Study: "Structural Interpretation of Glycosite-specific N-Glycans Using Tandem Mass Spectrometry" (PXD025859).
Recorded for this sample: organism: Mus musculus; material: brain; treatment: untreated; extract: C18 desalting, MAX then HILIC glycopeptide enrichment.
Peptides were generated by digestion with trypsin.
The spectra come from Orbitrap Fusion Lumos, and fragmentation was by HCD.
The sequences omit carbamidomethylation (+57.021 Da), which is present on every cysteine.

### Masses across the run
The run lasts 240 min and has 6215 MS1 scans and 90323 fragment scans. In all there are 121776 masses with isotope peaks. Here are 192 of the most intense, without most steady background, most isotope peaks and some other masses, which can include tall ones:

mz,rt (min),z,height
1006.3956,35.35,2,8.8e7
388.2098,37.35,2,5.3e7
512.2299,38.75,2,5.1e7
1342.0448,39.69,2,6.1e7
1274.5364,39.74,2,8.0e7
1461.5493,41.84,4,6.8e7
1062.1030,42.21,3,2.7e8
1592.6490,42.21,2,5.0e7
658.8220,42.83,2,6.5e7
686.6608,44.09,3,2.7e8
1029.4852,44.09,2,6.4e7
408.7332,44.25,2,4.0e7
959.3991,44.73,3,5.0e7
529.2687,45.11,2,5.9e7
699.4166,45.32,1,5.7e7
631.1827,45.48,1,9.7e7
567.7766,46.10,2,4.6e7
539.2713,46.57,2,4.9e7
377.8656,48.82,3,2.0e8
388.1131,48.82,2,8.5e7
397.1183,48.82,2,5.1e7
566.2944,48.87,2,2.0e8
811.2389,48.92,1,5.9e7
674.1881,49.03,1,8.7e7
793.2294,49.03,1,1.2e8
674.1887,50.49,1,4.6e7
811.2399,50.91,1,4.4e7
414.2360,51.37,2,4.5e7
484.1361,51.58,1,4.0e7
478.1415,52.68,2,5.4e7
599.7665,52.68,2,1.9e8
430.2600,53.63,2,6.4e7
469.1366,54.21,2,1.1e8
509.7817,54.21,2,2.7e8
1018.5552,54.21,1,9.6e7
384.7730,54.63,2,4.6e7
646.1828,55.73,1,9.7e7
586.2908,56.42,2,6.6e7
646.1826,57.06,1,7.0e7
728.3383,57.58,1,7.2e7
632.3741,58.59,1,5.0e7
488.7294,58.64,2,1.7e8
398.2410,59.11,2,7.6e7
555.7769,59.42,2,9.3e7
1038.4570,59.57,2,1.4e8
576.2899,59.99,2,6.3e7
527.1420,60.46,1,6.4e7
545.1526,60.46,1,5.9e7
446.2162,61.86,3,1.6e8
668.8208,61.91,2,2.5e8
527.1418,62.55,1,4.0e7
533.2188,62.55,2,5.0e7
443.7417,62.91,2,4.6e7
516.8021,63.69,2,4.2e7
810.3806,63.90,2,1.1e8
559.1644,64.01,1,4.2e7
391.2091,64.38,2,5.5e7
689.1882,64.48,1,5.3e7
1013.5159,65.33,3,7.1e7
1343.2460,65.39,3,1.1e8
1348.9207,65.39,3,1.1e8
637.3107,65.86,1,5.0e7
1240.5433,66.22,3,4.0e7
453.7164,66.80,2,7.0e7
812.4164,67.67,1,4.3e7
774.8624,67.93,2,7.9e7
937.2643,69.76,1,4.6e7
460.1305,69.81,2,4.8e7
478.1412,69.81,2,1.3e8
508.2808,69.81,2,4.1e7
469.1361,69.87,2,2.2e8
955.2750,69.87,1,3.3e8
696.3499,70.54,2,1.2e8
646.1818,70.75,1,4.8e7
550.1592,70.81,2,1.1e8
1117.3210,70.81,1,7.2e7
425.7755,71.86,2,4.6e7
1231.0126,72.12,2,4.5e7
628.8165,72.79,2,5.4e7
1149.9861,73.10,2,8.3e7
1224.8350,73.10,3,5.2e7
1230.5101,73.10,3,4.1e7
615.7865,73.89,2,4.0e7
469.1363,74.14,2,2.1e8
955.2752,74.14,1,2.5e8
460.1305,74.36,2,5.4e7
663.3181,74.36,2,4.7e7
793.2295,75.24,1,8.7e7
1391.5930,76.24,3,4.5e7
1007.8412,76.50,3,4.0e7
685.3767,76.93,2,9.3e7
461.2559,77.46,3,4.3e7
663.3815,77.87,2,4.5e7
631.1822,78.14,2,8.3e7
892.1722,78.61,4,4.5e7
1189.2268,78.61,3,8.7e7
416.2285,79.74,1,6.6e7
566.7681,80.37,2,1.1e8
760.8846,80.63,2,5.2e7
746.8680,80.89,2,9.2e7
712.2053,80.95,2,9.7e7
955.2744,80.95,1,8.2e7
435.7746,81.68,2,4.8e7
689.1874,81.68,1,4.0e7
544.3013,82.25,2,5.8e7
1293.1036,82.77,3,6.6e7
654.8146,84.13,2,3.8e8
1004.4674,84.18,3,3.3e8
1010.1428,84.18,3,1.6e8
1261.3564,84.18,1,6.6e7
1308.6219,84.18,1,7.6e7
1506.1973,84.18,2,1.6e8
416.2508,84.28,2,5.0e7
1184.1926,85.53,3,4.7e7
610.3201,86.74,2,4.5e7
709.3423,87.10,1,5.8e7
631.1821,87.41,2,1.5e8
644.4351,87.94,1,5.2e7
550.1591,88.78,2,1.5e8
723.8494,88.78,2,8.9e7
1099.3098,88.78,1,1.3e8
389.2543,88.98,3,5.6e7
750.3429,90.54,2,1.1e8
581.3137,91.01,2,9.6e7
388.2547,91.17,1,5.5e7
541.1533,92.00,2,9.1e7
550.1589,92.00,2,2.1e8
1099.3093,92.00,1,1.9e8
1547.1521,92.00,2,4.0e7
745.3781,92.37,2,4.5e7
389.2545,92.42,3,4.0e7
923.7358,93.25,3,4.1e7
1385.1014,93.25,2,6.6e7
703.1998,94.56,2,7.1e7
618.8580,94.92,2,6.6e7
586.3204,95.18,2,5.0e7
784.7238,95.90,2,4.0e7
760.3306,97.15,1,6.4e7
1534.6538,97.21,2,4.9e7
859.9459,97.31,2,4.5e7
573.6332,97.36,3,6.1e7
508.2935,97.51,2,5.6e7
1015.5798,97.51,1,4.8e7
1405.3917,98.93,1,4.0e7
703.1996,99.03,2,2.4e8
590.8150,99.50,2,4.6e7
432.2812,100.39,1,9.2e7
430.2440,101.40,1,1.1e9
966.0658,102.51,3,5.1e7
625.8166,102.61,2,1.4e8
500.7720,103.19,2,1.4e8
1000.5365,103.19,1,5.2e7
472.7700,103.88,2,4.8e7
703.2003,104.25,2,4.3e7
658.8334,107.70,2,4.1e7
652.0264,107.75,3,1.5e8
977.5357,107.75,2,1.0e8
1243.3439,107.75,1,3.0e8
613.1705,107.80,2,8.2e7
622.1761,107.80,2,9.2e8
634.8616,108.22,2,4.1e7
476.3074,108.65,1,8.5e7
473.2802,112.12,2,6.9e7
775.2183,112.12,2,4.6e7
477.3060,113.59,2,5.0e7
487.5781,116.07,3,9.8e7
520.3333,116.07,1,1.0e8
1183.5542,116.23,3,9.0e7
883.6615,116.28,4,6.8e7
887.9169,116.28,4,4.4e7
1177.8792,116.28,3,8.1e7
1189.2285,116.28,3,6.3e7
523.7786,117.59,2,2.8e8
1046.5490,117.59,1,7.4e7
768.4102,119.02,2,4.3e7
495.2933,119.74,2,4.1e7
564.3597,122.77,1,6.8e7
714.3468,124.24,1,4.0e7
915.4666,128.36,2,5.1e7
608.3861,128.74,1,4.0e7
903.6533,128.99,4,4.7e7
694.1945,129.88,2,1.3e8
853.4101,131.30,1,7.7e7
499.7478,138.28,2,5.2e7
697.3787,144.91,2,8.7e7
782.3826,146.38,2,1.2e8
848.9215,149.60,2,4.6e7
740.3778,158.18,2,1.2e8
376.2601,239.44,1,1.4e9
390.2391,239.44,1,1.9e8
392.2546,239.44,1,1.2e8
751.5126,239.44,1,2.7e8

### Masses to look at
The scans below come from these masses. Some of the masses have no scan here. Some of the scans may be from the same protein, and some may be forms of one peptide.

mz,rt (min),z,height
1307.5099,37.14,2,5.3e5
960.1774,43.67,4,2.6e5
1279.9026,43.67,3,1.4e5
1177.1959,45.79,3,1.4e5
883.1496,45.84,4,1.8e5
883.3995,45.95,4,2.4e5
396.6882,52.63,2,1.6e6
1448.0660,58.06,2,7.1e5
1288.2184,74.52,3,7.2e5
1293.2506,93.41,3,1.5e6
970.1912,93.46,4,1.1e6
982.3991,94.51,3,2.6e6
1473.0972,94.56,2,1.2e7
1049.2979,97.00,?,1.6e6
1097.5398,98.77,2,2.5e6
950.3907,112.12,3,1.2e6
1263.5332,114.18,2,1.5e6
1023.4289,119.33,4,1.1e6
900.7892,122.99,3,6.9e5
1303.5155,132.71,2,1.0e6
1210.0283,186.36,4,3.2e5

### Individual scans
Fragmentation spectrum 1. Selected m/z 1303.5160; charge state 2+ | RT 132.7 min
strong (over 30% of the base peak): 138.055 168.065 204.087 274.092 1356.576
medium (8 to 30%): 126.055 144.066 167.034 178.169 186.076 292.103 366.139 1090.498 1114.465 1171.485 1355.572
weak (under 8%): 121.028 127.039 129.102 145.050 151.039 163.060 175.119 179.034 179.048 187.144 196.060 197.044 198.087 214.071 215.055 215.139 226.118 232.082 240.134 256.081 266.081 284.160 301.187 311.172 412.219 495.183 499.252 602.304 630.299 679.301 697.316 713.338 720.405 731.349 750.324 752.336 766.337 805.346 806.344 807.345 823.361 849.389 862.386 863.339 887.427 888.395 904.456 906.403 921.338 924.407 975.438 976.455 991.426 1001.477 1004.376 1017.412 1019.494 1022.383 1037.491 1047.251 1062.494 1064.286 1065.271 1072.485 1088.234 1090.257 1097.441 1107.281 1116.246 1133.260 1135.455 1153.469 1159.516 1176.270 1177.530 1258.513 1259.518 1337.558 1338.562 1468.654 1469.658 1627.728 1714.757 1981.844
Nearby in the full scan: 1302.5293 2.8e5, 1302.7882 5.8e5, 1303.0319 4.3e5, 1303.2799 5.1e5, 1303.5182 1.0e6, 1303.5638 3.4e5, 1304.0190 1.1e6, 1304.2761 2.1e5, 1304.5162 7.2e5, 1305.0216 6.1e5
Interpretation: TLS[+79.9663]QSSESGT[+79.9663]LPSGPPGHTMEVSC
Assignment confidence: 0.25
Alternatives: TLSQSSES[+79.9663]GT[+79.9663]LPSGPPGHTMEVSC (0.10); TLSQSS[+79.9663]ESGT[+79.9663]LPSGPPGHTMEVSC (0.10); TLSQS[+79.9663]SESGT[+79.9663]LPSGPPGHTMEVSC (0.10)
The doubt is over which residue is modified.
Explained peaks (top candidate): 179.048 = y1, 187.144 = a2, 215.139 = b2, 266.081 = y2, 284.160 = b3-H3PO4, 412.219 = b4-H3PO4, 499.252 = b5-H3PO4, 863.339 = y7, 1017.412 = y9, 1114.465 = y10, 1153.469 = b11-H3PO4, 1171.485 = y11, 1258.513 = y12, 1259.518 = y12 isotope, 1337.558 = b13-H3PO4, 1338.562 = b13-H3PO4 isotope, 1355.572 = y13, 1356.576 = y13 isotope, 1468.654 = y14, 1469.658 = y14 isotope

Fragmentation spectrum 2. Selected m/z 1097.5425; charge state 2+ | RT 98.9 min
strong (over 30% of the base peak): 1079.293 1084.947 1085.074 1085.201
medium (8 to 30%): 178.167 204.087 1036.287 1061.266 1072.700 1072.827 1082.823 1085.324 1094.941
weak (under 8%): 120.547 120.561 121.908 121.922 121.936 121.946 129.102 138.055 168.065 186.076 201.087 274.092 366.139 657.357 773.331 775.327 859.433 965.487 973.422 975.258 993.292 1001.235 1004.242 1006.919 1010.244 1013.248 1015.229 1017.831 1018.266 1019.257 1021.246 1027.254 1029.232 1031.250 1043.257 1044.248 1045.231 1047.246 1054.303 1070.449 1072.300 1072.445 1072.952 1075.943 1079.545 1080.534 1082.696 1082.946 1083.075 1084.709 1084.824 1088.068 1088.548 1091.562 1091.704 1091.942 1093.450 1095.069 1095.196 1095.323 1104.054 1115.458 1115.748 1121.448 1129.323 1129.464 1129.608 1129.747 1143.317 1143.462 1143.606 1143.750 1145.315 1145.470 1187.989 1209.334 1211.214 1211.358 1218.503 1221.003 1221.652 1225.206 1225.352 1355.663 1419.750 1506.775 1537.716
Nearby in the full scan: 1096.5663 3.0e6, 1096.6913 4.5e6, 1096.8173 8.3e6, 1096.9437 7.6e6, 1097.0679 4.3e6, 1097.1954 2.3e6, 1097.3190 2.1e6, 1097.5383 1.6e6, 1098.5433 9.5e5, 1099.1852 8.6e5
Interpretation: SQGGGDSVSPTPPEGLAPGVEAGK
Assignment confidence: 0.60
Explained peaks: 129.102 = y1-H2O, 657.357 = y7, 775.327 = b9, 973.422 = b11, 1221.652 = y13, 1419.750 = y15, 1506.775 = y16, 1537.716 = b17

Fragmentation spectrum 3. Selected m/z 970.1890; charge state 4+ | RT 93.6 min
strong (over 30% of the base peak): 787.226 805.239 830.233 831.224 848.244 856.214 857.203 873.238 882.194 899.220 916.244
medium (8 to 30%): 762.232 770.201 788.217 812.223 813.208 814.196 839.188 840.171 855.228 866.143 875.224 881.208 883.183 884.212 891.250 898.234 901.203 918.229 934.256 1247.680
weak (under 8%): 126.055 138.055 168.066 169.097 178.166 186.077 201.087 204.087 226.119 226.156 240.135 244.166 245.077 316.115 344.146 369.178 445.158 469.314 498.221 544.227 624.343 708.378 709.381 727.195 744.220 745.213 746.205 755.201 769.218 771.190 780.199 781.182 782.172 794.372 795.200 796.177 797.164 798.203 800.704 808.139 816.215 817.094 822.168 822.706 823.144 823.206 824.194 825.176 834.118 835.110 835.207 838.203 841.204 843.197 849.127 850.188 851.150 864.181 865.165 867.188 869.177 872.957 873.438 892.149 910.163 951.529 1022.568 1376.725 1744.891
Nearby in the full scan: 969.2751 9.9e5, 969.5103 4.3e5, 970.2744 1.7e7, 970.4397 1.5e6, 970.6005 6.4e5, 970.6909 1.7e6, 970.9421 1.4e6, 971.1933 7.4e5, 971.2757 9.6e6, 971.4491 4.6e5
Interpretation: AEDEVMEGAQGGEDAATGDSAAAPAAEEPQAPAENAPKPK
Assignment confidence: 0.90
Explained peaks: 201.087 = b2, 226.156 = y2-H2O, 244.166 = y2, 316.115 = b3, 445.158 = b4, 469.314 = y4, 544.227 = b5, 624.343 = y12++, 872.957 = y17++, 951.529 = y9, 1022.568 = y10, 1247.680 = y12, 1376.725 = y13, 1744.891 = y17

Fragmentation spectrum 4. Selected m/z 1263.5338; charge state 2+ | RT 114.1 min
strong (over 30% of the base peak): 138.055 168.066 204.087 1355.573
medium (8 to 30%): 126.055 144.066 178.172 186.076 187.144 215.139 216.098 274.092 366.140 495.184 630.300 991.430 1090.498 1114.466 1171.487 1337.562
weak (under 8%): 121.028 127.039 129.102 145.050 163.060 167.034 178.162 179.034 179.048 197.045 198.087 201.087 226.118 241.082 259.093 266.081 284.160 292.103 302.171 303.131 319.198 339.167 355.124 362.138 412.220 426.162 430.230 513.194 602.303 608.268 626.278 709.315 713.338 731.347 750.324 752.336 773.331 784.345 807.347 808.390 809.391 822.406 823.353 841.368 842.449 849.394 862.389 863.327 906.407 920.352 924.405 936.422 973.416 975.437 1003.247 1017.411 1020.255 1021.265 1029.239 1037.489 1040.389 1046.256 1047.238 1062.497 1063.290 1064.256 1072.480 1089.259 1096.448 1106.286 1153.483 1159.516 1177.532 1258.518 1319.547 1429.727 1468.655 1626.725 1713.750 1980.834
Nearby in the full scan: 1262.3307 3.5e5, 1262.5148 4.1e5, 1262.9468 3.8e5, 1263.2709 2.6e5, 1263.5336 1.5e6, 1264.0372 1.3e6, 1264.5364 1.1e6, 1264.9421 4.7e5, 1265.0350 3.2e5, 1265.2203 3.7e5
Interpretation: TLSQSS[+79.9663]ESGTLPSGPPGHTMEVSC
Assignment confidence: 0.50
Alternatives: TLSQS[+79.9663]SESGTLPSGPPGHTMEVSC (0.35); TLSQSSES[+79.9663]GTLPSGPPGHTMEVSC (0.15)
The doubt is over which residue is modified.
Explained peaks (top candidate): 179.048 = y1, 187.144 = a2, 215.139 = b2, 266.081 = y2, 284.160 = b3-H2O, 302.171 = b3, 303.131 = internal SQS, 339.167 = internal PSGP, 362.138 = internal TME, 412.220 = b4-H2O, 430.230 = b4, 920.352 = y8, 1017.411 = y9, 1040.389 = b10-H2O, 1096.448 = y10-H2O, 1114.466 = y10, 1153.483 = b11-H2O, 1171.487 = b11, 1258.518 = y12, 1337.562 = b13-H2O, 1355.573 = b13, 1468.655 = y14, 1626.725 = y16, 1713.750 = y17

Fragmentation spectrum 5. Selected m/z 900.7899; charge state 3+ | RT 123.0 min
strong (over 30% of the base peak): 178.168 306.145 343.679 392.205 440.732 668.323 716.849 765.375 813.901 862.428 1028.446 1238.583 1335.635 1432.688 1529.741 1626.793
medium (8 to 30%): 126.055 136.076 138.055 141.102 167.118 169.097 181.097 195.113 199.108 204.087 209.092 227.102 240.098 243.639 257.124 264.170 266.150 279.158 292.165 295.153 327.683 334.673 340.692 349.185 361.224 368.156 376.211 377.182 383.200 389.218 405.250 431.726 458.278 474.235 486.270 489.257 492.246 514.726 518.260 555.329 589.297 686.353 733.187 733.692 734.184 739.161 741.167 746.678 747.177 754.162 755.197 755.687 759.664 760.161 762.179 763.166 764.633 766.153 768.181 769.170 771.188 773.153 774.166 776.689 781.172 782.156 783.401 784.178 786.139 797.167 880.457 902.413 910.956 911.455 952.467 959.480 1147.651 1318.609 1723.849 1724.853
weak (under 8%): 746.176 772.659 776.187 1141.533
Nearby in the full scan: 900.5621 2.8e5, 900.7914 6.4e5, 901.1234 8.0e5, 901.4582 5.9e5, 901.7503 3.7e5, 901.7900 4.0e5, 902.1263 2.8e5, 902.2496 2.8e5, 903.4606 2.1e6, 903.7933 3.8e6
Interpretation: EPPAPPPPPPPPPPPPLPTYASCSSR
Assignment confidence: 0.95
Explained peaks: 136.076 = imm(Y), 141.102 = internal PA-CO, 167.118 = internal PP-CO, 169.097 = internal PA, 195.113 = internal PP, 199.108 = a2, 209.092 = b2-H2O, 227.102 = b2, 266.150 = internal PPA, 292.165 = internal PPP, 306.145 = b3-H2O, 349.185 = y3, 377.182 = b4-H2O, 389.218 = internal PPPP, 405.250 = internal PPPL, 474.235 = b5-H2O, 486.270 = internal PPPPP, 492.246 = b5, 514.726 = y9++, 589.297 = b6, 668.323 = y12++, 686.353 = b7, 716.849 = y13++, 765.375 = y14++, 783.401 = b8, 813.901 = y15++, 862.428 = y16++, 880.457 = b9, 910.956 = y17++, 911.455 = y17++ isotope, 959.480 = y18++, 1028.446 = y9, 1141.533 = y10, 1238.583 = y11, 1318.609 = y12-NH3, 1335.635 = y12, 1432.688 = y13, 1529.741 = y14, 1626.793 = y15, 1723.849 = y16, 1724.853 = y16 isotope

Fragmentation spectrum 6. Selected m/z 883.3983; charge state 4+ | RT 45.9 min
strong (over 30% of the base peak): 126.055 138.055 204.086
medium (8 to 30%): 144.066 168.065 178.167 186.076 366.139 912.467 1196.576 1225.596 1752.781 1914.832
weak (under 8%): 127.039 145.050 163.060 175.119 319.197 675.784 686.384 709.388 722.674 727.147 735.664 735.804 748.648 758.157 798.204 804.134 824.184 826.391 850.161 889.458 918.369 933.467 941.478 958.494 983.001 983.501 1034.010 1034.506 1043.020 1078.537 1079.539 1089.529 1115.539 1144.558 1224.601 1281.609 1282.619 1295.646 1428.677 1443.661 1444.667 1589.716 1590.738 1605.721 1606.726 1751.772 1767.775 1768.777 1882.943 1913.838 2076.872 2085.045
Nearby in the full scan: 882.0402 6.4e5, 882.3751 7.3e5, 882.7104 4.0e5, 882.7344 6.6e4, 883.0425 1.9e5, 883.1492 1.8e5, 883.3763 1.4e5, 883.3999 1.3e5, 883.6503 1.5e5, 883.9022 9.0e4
Interpretation: KNASSVVPSSVHNSANQR, glycosylated (about 1648 Da of glycan, composition uncertain), taking the precursor as the M+1 isotope peak
Assignment confidence: 0.90
Explained peaks: 138.055 = ox HexNAc fragment, 144.066 = ox HexNAc fragment, 168.065 = ox HexNAc-2H2O, 175.119 = y1, 186.076 = ox HexNAc-H2O, 204.086 = ox HexNAc, 366.139 = ox HexHexNAc, 686.384 = b7, 826.391 = y7, 941.478 = Y0++, 1043.020 = Y1++, 1144.558 = Y2++, 1196.576 = y11, 1225.596 = Y3++, 1295.646 = y12, 2085.045 = Y1

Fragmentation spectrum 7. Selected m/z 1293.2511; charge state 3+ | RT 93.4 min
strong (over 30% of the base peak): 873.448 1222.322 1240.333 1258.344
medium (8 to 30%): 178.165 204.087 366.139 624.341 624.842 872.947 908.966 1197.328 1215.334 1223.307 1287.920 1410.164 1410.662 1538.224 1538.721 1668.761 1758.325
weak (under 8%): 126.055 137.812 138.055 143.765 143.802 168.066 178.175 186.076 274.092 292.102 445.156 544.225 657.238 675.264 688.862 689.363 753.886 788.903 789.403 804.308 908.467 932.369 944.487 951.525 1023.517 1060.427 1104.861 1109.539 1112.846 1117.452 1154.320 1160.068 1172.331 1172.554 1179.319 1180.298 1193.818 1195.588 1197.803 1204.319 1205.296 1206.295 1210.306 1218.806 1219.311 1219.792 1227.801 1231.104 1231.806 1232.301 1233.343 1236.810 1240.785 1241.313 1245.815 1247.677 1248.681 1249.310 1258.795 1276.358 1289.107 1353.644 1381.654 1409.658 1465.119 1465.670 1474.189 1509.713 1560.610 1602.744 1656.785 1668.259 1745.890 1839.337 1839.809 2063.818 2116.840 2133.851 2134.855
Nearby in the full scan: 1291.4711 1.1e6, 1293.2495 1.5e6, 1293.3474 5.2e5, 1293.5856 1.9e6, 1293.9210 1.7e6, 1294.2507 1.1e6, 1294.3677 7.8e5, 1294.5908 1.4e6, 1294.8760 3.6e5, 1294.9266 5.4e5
The same neutral mass as scan 3, at another charge and at about the same time. Shared peaks include that scan's b4, b5, y9, y12, y12++ and y17++.
Interpretation: AEDEVMEGAQGGEDAATGDSAAAPAAEEPQAPAENAPKPK
Assignment confidence: 0.90
Explained peaks: 445.156 = b4, 544.225 = b5, 624.341 = y12++, 624.842 = y12++ isotope, 675.264 = b6, 688.862 = y13++, 689.363 = y13++ isotope, 788.903 = y15++, 789.403 = y15++ isotope, 804.308 = b7, 872.947 = y17++, 873.448 = y17++ isotope, 908.467 = y18++, 908.966 = y18++ isotope, 932.369 = b9, 951.525 = y9, 1060.427 = b10, 1117.452 = b11, 1247.677 = y12, 1248.681 = y12 isotope, 1409.658 = y30++, 1410.164 = y30++ isotope, 1410.662 = y30++ 2nd isotope, 1560.610 = b16, 1839.337 = y38++, 2116.840 = b23-NH3, 2133.851 = b23, 2134.855 = b23 isotope

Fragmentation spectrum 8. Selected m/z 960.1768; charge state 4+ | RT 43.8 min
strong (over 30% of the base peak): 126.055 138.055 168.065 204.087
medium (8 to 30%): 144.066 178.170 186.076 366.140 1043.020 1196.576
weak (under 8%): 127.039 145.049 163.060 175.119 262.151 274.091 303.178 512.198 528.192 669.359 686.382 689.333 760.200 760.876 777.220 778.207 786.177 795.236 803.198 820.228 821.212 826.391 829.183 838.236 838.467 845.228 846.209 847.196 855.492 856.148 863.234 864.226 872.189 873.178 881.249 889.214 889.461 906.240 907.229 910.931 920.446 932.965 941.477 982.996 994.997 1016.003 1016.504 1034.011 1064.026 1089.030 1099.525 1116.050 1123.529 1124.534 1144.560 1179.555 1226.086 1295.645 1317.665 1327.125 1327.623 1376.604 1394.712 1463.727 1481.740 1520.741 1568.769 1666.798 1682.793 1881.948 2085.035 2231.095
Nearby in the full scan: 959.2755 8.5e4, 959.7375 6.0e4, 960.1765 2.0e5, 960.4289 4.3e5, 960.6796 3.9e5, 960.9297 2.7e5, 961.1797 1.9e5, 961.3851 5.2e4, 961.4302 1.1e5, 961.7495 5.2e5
Interpretation: KNASSVVPSSVHNSANQR carrying about 1956 Da of N-glycan of unsettled composition
Assignment confidence: 0.90
Explained peaks: 138.055 = ox HexNAc fragment, 144.066 = ox HexNAc fragment, 168.065 = ox HexNAc-2H2O, 175.119 = y1, 186.076 = ox HexNAc-H2O, 204.087 = ox HexNAc, 303.178 = y2, 366.140 = ox HexHexNAc, 512.198 = ox HexHexNAcFuc, 528.192 = ox Hex2HexNAc, 669.359 = b7-NH3, 686.382 = b7, 689.333 = y6, 826.391 = y7, 941.477 = Y0++, 1043.020 = Y1++, 1099.525 = y10, 1116.050 = Y1+Fuc++, 1144.560 = Y2++, 1179.555 = y11-NH3, 1196.576 = y11, 1295.645 = y12, 1394.712 = b14, 1463.727 = y14-H2O, 1481.740 = y14, 1568.769 = y15, 1881.948 = Y0, 2085.035 = Y1, 2231.095 = Y1+Fuc

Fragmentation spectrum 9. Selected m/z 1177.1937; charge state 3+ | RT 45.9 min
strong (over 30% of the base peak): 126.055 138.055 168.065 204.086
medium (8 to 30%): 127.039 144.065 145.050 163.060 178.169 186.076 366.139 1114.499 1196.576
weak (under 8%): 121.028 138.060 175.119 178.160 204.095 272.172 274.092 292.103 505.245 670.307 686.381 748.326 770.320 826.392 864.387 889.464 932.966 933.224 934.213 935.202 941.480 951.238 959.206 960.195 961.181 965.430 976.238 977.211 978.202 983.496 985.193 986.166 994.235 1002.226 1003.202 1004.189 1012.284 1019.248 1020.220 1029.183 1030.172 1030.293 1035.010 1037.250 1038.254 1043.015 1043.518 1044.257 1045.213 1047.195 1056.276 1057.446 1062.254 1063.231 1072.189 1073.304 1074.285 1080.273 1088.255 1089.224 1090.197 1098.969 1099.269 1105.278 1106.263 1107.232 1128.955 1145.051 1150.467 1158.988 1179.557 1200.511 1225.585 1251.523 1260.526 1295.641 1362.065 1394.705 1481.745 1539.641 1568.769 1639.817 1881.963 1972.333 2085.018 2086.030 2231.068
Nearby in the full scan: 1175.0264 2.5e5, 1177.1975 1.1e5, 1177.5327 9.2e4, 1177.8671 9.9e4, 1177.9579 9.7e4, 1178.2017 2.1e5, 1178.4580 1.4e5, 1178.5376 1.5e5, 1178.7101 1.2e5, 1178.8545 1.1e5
Interpretation: KNASSVVPSSVHNSANQR plus an N-glycan near 1648 Da; its composition is open
Assignment confidence: 0.90
Explained peaks: 138.055 = ox HexNAc fragment, 144.065 = ox HexNAc fragment, 168.065 = ox HexNAc-2H2O, 175.119 = y1, 186.076 = ox HexNAc-H2O, 204.086 = ox HexNAc, 366.139 = ox HexHexNAc, 686.381 = b7, 826.392 = y7, 941.480 = Y0++, 1043.015 = Y1++, 1043.518 = Y1++ isotope, 1179.557 = y11-NH3, 1196.576 = y11, 1225.585 = Y3++, 1295.641 = y12, 1394.705 = b14, 1481.745 = y14, 1568.769 = y15, 1639.817 = y16, 1881.963 = Y0, 2085.018 = Y1, 2086.030 = Y1 isotope, 2231.068 = Y1+Fuc

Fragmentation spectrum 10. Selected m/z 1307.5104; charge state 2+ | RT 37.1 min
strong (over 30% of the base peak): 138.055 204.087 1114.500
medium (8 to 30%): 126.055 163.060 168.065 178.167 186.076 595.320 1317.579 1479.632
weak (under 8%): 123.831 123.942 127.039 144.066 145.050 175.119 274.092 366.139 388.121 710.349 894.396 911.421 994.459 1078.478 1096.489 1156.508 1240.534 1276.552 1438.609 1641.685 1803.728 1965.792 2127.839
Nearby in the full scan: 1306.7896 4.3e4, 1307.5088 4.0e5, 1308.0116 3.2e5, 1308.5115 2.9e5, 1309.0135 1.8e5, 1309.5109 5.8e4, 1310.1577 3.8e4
Interpretation: SN[+1702.5813]DSGIYR
Assignment confidence: 0.90
Explained peaks: 138.055 = ox HexNAc fragment, 144.066 = ox HexNAc fragment, 168.065 = ox HexNAc-2H2O, 175.119 = y1, 186.076 = ox HexNAc-H2O, 204.087 = ox HexNAc, 366.139 = ox HexHexNAc, 595.320 = y5, 710.349 = y6, 911.421 = Y0, 1114.500 = Y1, 1317.579 = Y2, 1479.632 = Y3, 1641.685 = Y4, 1803.728 = Y5

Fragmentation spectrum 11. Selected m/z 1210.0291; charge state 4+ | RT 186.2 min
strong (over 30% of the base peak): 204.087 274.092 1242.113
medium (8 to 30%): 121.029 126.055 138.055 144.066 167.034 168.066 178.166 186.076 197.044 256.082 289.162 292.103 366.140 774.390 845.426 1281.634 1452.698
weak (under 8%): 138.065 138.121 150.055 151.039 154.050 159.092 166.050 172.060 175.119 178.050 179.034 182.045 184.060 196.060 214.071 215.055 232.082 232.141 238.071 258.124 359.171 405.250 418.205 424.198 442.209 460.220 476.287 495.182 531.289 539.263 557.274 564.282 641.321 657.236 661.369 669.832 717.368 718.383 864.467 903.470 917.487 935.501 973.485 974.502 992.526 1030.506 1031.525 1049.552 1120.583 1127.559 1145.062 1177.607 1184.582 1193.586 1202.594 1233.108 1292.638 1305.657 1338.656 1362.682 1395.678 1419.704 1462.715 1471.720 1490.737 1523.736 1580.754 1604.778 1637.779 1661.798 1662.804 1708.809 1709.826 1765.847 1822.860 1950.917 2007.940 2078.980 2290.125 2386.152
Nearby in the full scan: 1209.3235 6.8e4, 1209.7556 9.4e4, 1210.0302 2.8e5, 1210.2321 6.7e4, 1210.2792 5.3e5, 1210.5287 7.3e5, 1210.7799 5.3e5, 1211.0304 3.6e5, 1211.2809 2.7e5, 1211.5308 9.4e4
Interpretation: WATTPPPLAGGAGGAGGAGGGPGPGQAGWLEGGR and O-linked sugar of composition HexNAc2Hex2NeuAc4 (+1894.646 Da), position not fixed by the fragments
Assignment confidence: 0.90
Explained peaks: 138.055 = ox HexNAc fragment, 144.066 = ox HexNAc fragment, 159.092 = imm(W), 168.066 = ox HexNAc-2H2O, 175.119 = y1, 186.076 = ox HexNAc-H2O, 204.087 = ox HexNAc, 232.141 = y2, 258.124 = b2, 274.092 = ox NeuAc-H2O, 289.162 = y3, 292.103 = ox NeuAc, 359.171 = b3, 366.140 = ox HexHexNAc, 405.250 = internal PPPL, 418.205 = y4, 442.209 = b4-H2O, 460.220 = b4, 476.287 = internal PPPLA, 531.289 = y5, 539.263 = b5-H2O, 557.274 = b5, 564.282 = y11++, 641.321 = y13++, 657.236 = ox HexHexNAcNeuAc, 669.832 = y14++, 717.368 = y6, 774.390 = y7, 845.426 = y8, 864.467 = b8, 917.487 = b9-H2O, 935.501 = b9, 973.485 = y9, 974.502 = b10-H2O, 992.526 = b10, 1030.506 = y10, 1031.525 = b11-H2O, 1049.552 = b11, 1120.583 = b12, 1127.559 = y11, 1145.062 = y28++, 1177.607 = b13, 1184.582 = y12, 1193.586 = y29++, 1233.108 = y30-H2O++, 1242.113 = y30++, 1281.634 = y13, 1292.638 = y31++, 1305.657 = b15, 1338.656 = y14, 1362.682 = b16, 1395.678 = y15, 1419.704 = b17, 1452.698 = y16, 1471.720 = Y0++, 1490.737 = b18, 1523.736 = y17, 1580.754 = y18, 1604.778 = b20, 1637.779 = y19, 1661.798 = b21, 1662.804 = b21 isotope, 1708.809 = y20, 1709.826 = y20 isotope, 1765.847 = y21, 1822.860 = y22, 1950.917 = y24, 2007.940 = y25, 2078.980 = y26, 2386.152 = y29

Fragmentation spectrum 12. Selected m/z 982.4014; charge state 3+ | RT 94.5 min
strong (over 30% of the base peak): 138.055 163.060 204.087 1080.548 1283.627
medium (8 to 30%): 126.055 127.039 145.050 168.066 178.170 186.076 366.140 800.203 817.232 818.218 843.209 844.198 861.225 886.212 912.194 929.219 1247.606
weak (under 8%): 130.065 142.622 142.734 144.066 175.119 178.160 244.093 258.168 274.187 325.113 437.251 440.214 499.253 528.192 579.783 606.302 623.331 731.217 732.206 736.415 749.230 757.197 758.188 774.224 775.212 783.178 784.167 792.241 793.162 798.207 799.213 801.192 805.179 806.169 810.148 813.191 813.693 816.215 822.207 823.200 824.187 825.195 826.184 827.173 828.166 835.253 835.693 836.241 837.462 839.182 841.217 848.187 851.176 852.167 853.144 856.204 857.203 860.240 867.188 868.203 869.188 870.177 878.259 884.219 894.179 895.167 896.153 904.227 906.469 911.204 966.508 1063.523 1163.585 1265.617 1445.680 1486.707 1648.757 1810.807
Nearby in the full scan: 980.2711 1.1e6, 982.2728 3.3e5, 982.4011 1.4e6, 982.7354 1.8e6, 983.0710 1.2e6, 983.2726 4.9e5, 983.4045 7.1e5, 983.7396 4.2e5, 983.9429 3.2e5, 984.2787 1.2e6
Interpretation: N[+1864.6342]ETIWYVR
Assignment confidence: 0.90
Explained peaks: 138.055 = ox HexNAc fragment, 144.066 = ox HexNAc fragment, 168.066 = ox HexNAc-2H2O, 175.119 = y1, 186.076 = ox HexNAc-H2O, 204.087 = ox HexNAc, 244.093 = b2, 274.187 = y2, 366.140 = ox HexHexNAc, 437.251 = y3, 440.214 = b4-H2O, 528.192 = ox Hex2HexNAc, 606.302 = y4-NH3, 623.331 = y4, 736.415 = y5, 837.462 = y6, 966.508 = y7, 1080.548 = Y0, 1283.627 = Y1, 1486.707 = Y2, 1648.757 = Y3, 1810.807 = Y4

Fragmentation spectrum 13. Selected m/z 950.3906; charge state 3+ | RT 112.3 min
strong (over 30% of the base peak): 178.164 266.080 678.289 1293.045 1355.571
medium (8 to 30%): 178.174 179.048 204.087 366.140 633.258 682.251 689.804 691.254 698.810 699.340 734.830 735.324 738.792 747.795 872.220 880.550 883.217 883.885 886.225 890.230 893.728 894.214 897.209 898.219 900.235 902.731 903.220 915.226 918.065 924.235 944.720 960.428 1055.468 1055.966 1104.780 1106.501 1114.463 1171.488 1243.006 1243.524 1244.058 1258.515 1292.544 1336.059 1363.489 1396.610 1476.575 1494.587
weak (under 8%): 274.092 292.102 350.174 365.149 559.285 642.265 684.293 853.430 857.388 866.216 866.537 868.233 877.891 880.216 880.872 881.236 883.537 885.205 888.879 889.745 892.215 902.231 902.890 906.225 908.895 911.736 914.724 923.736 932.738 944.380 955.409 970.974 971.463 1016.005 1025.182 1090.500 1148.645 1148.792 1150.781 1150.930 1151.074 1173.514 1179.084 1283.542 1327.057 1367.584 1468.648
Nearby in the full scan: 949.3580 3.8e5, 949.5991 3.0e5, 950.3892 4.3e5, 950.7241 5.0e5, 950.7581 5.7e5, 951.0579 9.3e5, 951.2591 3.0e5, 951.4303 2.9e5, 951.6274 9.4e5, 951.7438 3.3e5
Interpretation: S[+79.9663]RTLS[+79.9663]QSSESGTLPSGPPGHTMEVSC
Assignment confidence: 0.25
Alternatives: S[+79.9663]RT[+79.9663]LSQSSESGTLPSGPPGHTMEVSC (0.10); SRT[+79.9663]LS[+79.9663]QSSESGTLPSGPPGHTMEVSC (0.10); SRTLS[+79.9663]QS[+79.9663]SESGTLPSGPPGHTMEVSC (0.05)
The doubt is over which residue is modified.
Explained peaks (top candidate): 179.048 = y1, 266.080 = y2, 365.149 = y3, 642.265 = b12-H3PO4++, 678.289 = y13++, 682.251 = b12-H2O++, 691.254 = b12++, 698.810 = b13-H3PO4++, 734.830 = y14++, 735.324 = b6-H3PO4, 738.792 = b13-H2O++, 747.795 = b13++, 857.388 = y17++, 944.380 = precursor-H2O+++, 944.720 = precursor-NH3+++, 1114.463 = y10, 1171.488 = y11, 1243.006 = b23++, 1258.515 = y12, 1292.544 = b24++, 1293.045 = b24++ isotope, 1327.057 = b25-H2O++, 1336.059 = b25++, 1355.571 = y13, 1363.489 = b12-H2O, 1396.610 = b13-H3PO4, 1468.648 = y14, 1476.575 = b13-H2O, 1494.587 = b13

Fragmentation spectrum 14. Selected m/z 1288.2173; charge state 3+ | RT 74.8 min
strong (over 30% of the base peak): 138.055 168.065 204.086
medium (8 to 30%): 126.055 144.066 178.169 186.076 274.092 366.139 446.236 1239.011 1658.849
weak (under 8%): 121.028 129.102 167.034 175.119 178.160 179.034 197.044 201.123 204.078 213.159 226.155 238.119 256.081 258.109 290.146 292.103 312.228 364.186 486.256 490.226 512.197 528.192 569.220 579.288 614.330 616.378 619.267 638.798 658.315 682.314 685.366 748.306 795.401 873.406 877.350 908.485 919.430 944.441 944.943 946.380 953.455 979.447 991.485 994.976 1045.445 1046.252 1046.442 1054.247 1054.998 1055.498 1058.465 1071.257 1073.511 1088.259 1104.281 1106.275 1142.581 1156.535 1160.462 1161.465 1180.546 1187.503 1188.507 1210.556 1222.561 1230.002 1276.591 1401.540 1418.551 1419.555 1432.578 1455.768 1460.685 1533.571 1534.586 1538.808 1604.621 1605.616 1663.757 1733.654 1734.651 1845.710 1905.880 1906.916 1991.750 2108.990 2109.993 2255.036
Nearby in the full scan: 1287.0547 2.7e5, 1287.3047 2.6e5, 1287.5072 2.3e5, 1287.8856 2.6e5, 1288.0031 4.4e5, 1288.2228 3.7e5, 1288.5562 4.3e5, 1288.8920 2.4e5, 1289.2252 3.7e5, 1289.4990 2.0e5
Interpretation: TVYLHANQTGYPDPSSR with an N-glycan of about 1956 Da, composition not settled, taking the precursor as the M+1 isotope peak
Assignment confidence: 0.90
Explained peaks: 138.055 = ox HexNAc fragment, 144.066 = ox HexNAc fragment, 168.065 = ox HexNAc-2H2O, 175.119 = y1, 186.076 = ox HexNAc-H2O, 201.123 = b2, 204.086 = ox HexNAc, 364.186 = b3, 366.139 = ox HexHexNAc, 446.236 = y4, 490.226 = y9++, 512.197 = ox HexHexNAcFuc, 528.192 = ox Hex2HexNAc, 614.330 = b5, 658.315 = y6, 685.366 = b6, 953.455 = Y0++, 979.447 = y9, 1054.998 = Y1++, 1055.498 = Y1++ isotope, 1156.535 = Y2++, 1460.685 = b13, 2108.990 = Y1, 2109.993 = Y1 isotope, 2255.036 = Y1+Fuc

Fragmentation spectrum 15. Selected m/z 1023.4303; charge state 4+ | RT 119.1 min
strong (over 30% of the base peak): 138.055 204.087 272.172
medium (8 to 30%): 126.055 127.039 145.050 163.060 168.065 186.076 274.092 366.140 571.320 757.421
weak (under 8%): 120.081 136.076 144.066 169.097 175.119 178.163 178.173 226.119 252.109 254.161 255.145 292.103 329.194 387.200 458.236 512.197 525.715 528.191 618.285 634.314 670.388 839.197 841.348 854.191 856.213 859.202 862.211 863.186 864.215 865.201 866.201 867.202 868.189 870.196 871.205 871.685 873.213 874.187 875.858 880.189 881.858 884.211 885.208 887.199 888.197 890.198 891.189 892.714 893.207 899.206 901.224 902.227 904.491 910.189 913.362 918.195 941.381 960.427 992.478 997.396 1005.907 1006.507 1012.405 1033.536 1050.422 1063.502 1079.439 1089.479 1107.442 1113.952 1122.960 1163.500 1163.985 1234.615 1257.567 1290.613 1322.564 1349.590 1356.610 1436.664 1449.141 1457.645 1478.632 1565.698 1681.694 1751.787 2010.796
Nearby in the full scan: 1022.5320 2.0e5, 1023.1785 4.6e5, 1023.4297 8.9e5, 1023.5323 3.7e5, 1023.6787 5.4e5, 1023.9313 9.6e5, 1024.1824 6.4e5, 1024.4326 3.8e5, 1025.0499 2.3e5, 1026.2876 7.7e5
Interpretation: unidentified

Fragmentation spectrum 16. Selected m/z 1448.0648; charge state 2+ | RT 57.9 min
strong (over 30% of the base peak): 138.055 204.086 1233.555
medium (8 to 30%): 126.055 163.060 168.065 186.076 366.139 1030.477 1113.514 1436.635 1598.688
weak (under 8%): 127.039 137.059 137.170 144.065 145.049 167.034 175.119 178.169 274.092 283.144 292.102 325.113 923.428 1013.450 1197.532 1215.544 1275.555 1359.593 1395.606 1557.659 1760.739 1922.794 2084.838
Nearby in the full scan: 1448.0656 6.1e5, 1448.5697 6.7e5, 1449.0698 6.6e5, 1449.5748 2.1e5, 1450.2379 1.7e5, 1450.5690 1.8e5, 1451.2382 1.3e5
Interpretation: none found

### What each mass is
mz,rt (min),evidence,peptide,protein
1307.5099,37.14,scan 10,SN[+1702.5813]DSGIYR,Acan
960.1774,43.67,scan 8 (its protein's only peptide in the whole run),KNASSVVPSSVHNSANQR plus an N-glycan near 1956 Da; its composition is open,Vstm2a (rests on one peptide)
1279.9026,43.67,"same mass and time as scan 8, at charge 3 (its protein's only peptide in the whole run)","KNASSVVPSSVHNSANQR with an N-glycan of about 1956 Da, composition not settled",Vstm2a (rests on one peptide)
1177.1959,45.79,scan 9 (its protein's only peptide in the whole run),"KNASSVVPSSVHNSANQR, glycosylated (about 1648 Da of glycan, composition uncertain)",Vstm2a (rests on one peptide)
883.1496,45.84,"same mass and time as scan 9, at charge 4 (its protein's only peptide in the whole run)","KNASSVVPSSVHNSANQR with an N-glycan of about 1648 Da, composition not settled",Vstm2a (rests on one peptide)
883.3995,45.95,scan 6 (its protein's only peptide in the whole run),"KNASSVVPSSVHNSANQR carrying about 1648 Da of N-glycan of unsettled composition, taking the precursor as the M+1 isotope peak",Vstm2a (rests on one peptide)
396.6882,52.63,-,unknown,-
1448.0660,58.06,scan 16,unknown,-
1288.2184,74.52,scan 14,"TVYLHANQTGYPDPSSR plus an N-glycan near 1956 Da; its composition is open, taking the precursor as the M+1 isotope peak",Acan
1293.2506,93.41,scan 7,AEDEVMEGAQGGEDAATGDSAAAPAAEEPQAPAENAPKPK,Nap1l5
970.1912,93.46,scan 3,AEDEVMEGAQGGEDAATGDSAAAPAAEEPQAPAENAPKPK,Nap1l5
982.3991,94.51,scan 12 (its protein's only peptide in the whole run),N[+1864.6342]ETIWYVR,Atp6v0e2 (rests on one peptide)
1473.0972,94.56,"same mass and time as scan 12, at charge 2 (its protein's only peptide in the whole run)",N[+1864.6342]ETIWYVR,Atp6v0e2 (rests on one peptide)
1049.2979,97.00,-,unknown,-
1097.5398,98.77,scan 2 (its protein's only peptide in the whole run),SQGGGDSVSPTPPEGLAPGVEAGK (uncertain),"Abr, if the peptide is right (rests on one peptide)"
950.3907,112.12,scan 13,S[+79.9663]RTLS[+79.9663]QSSESGTLPSGPPGHTMEVSC (only a guess),"Ndrg2, if the peptide is right"
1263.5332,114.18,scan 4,TLSQSS[+79.9663]ESGTLPSGPPGHTMEVSC (site uncertain),Ndrg2
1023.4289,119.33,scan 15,unknown,-
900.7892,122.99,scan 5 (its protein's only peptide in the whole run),EPPAPPPPPPPPPPPPLPTYASCSSR,Wipf3 (rests on one peptide)
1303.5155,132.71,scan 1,TLS[+79.9663]QSSESGT[+79.9663]LPSGPPGHTMEVSC (only a guess),"Ndrg2, if the peptide is right"
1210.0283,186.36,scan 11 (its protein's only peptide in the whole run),WATTPPPLAGGAGGAGGAGGGPGPGQAGWLEGGR with O-linked sugar of composition HexNAc2Hex2NeuAc4 (+1894.646 Da); the site is not settled,Shisa7 (rests on one peptide)

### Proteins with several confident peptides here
- Scans 10 and 14: 2 peptides of Aggrecan core protein (Acan, Q61282). These scans cover residues 125-132 and 327-343 of its 2132 residues.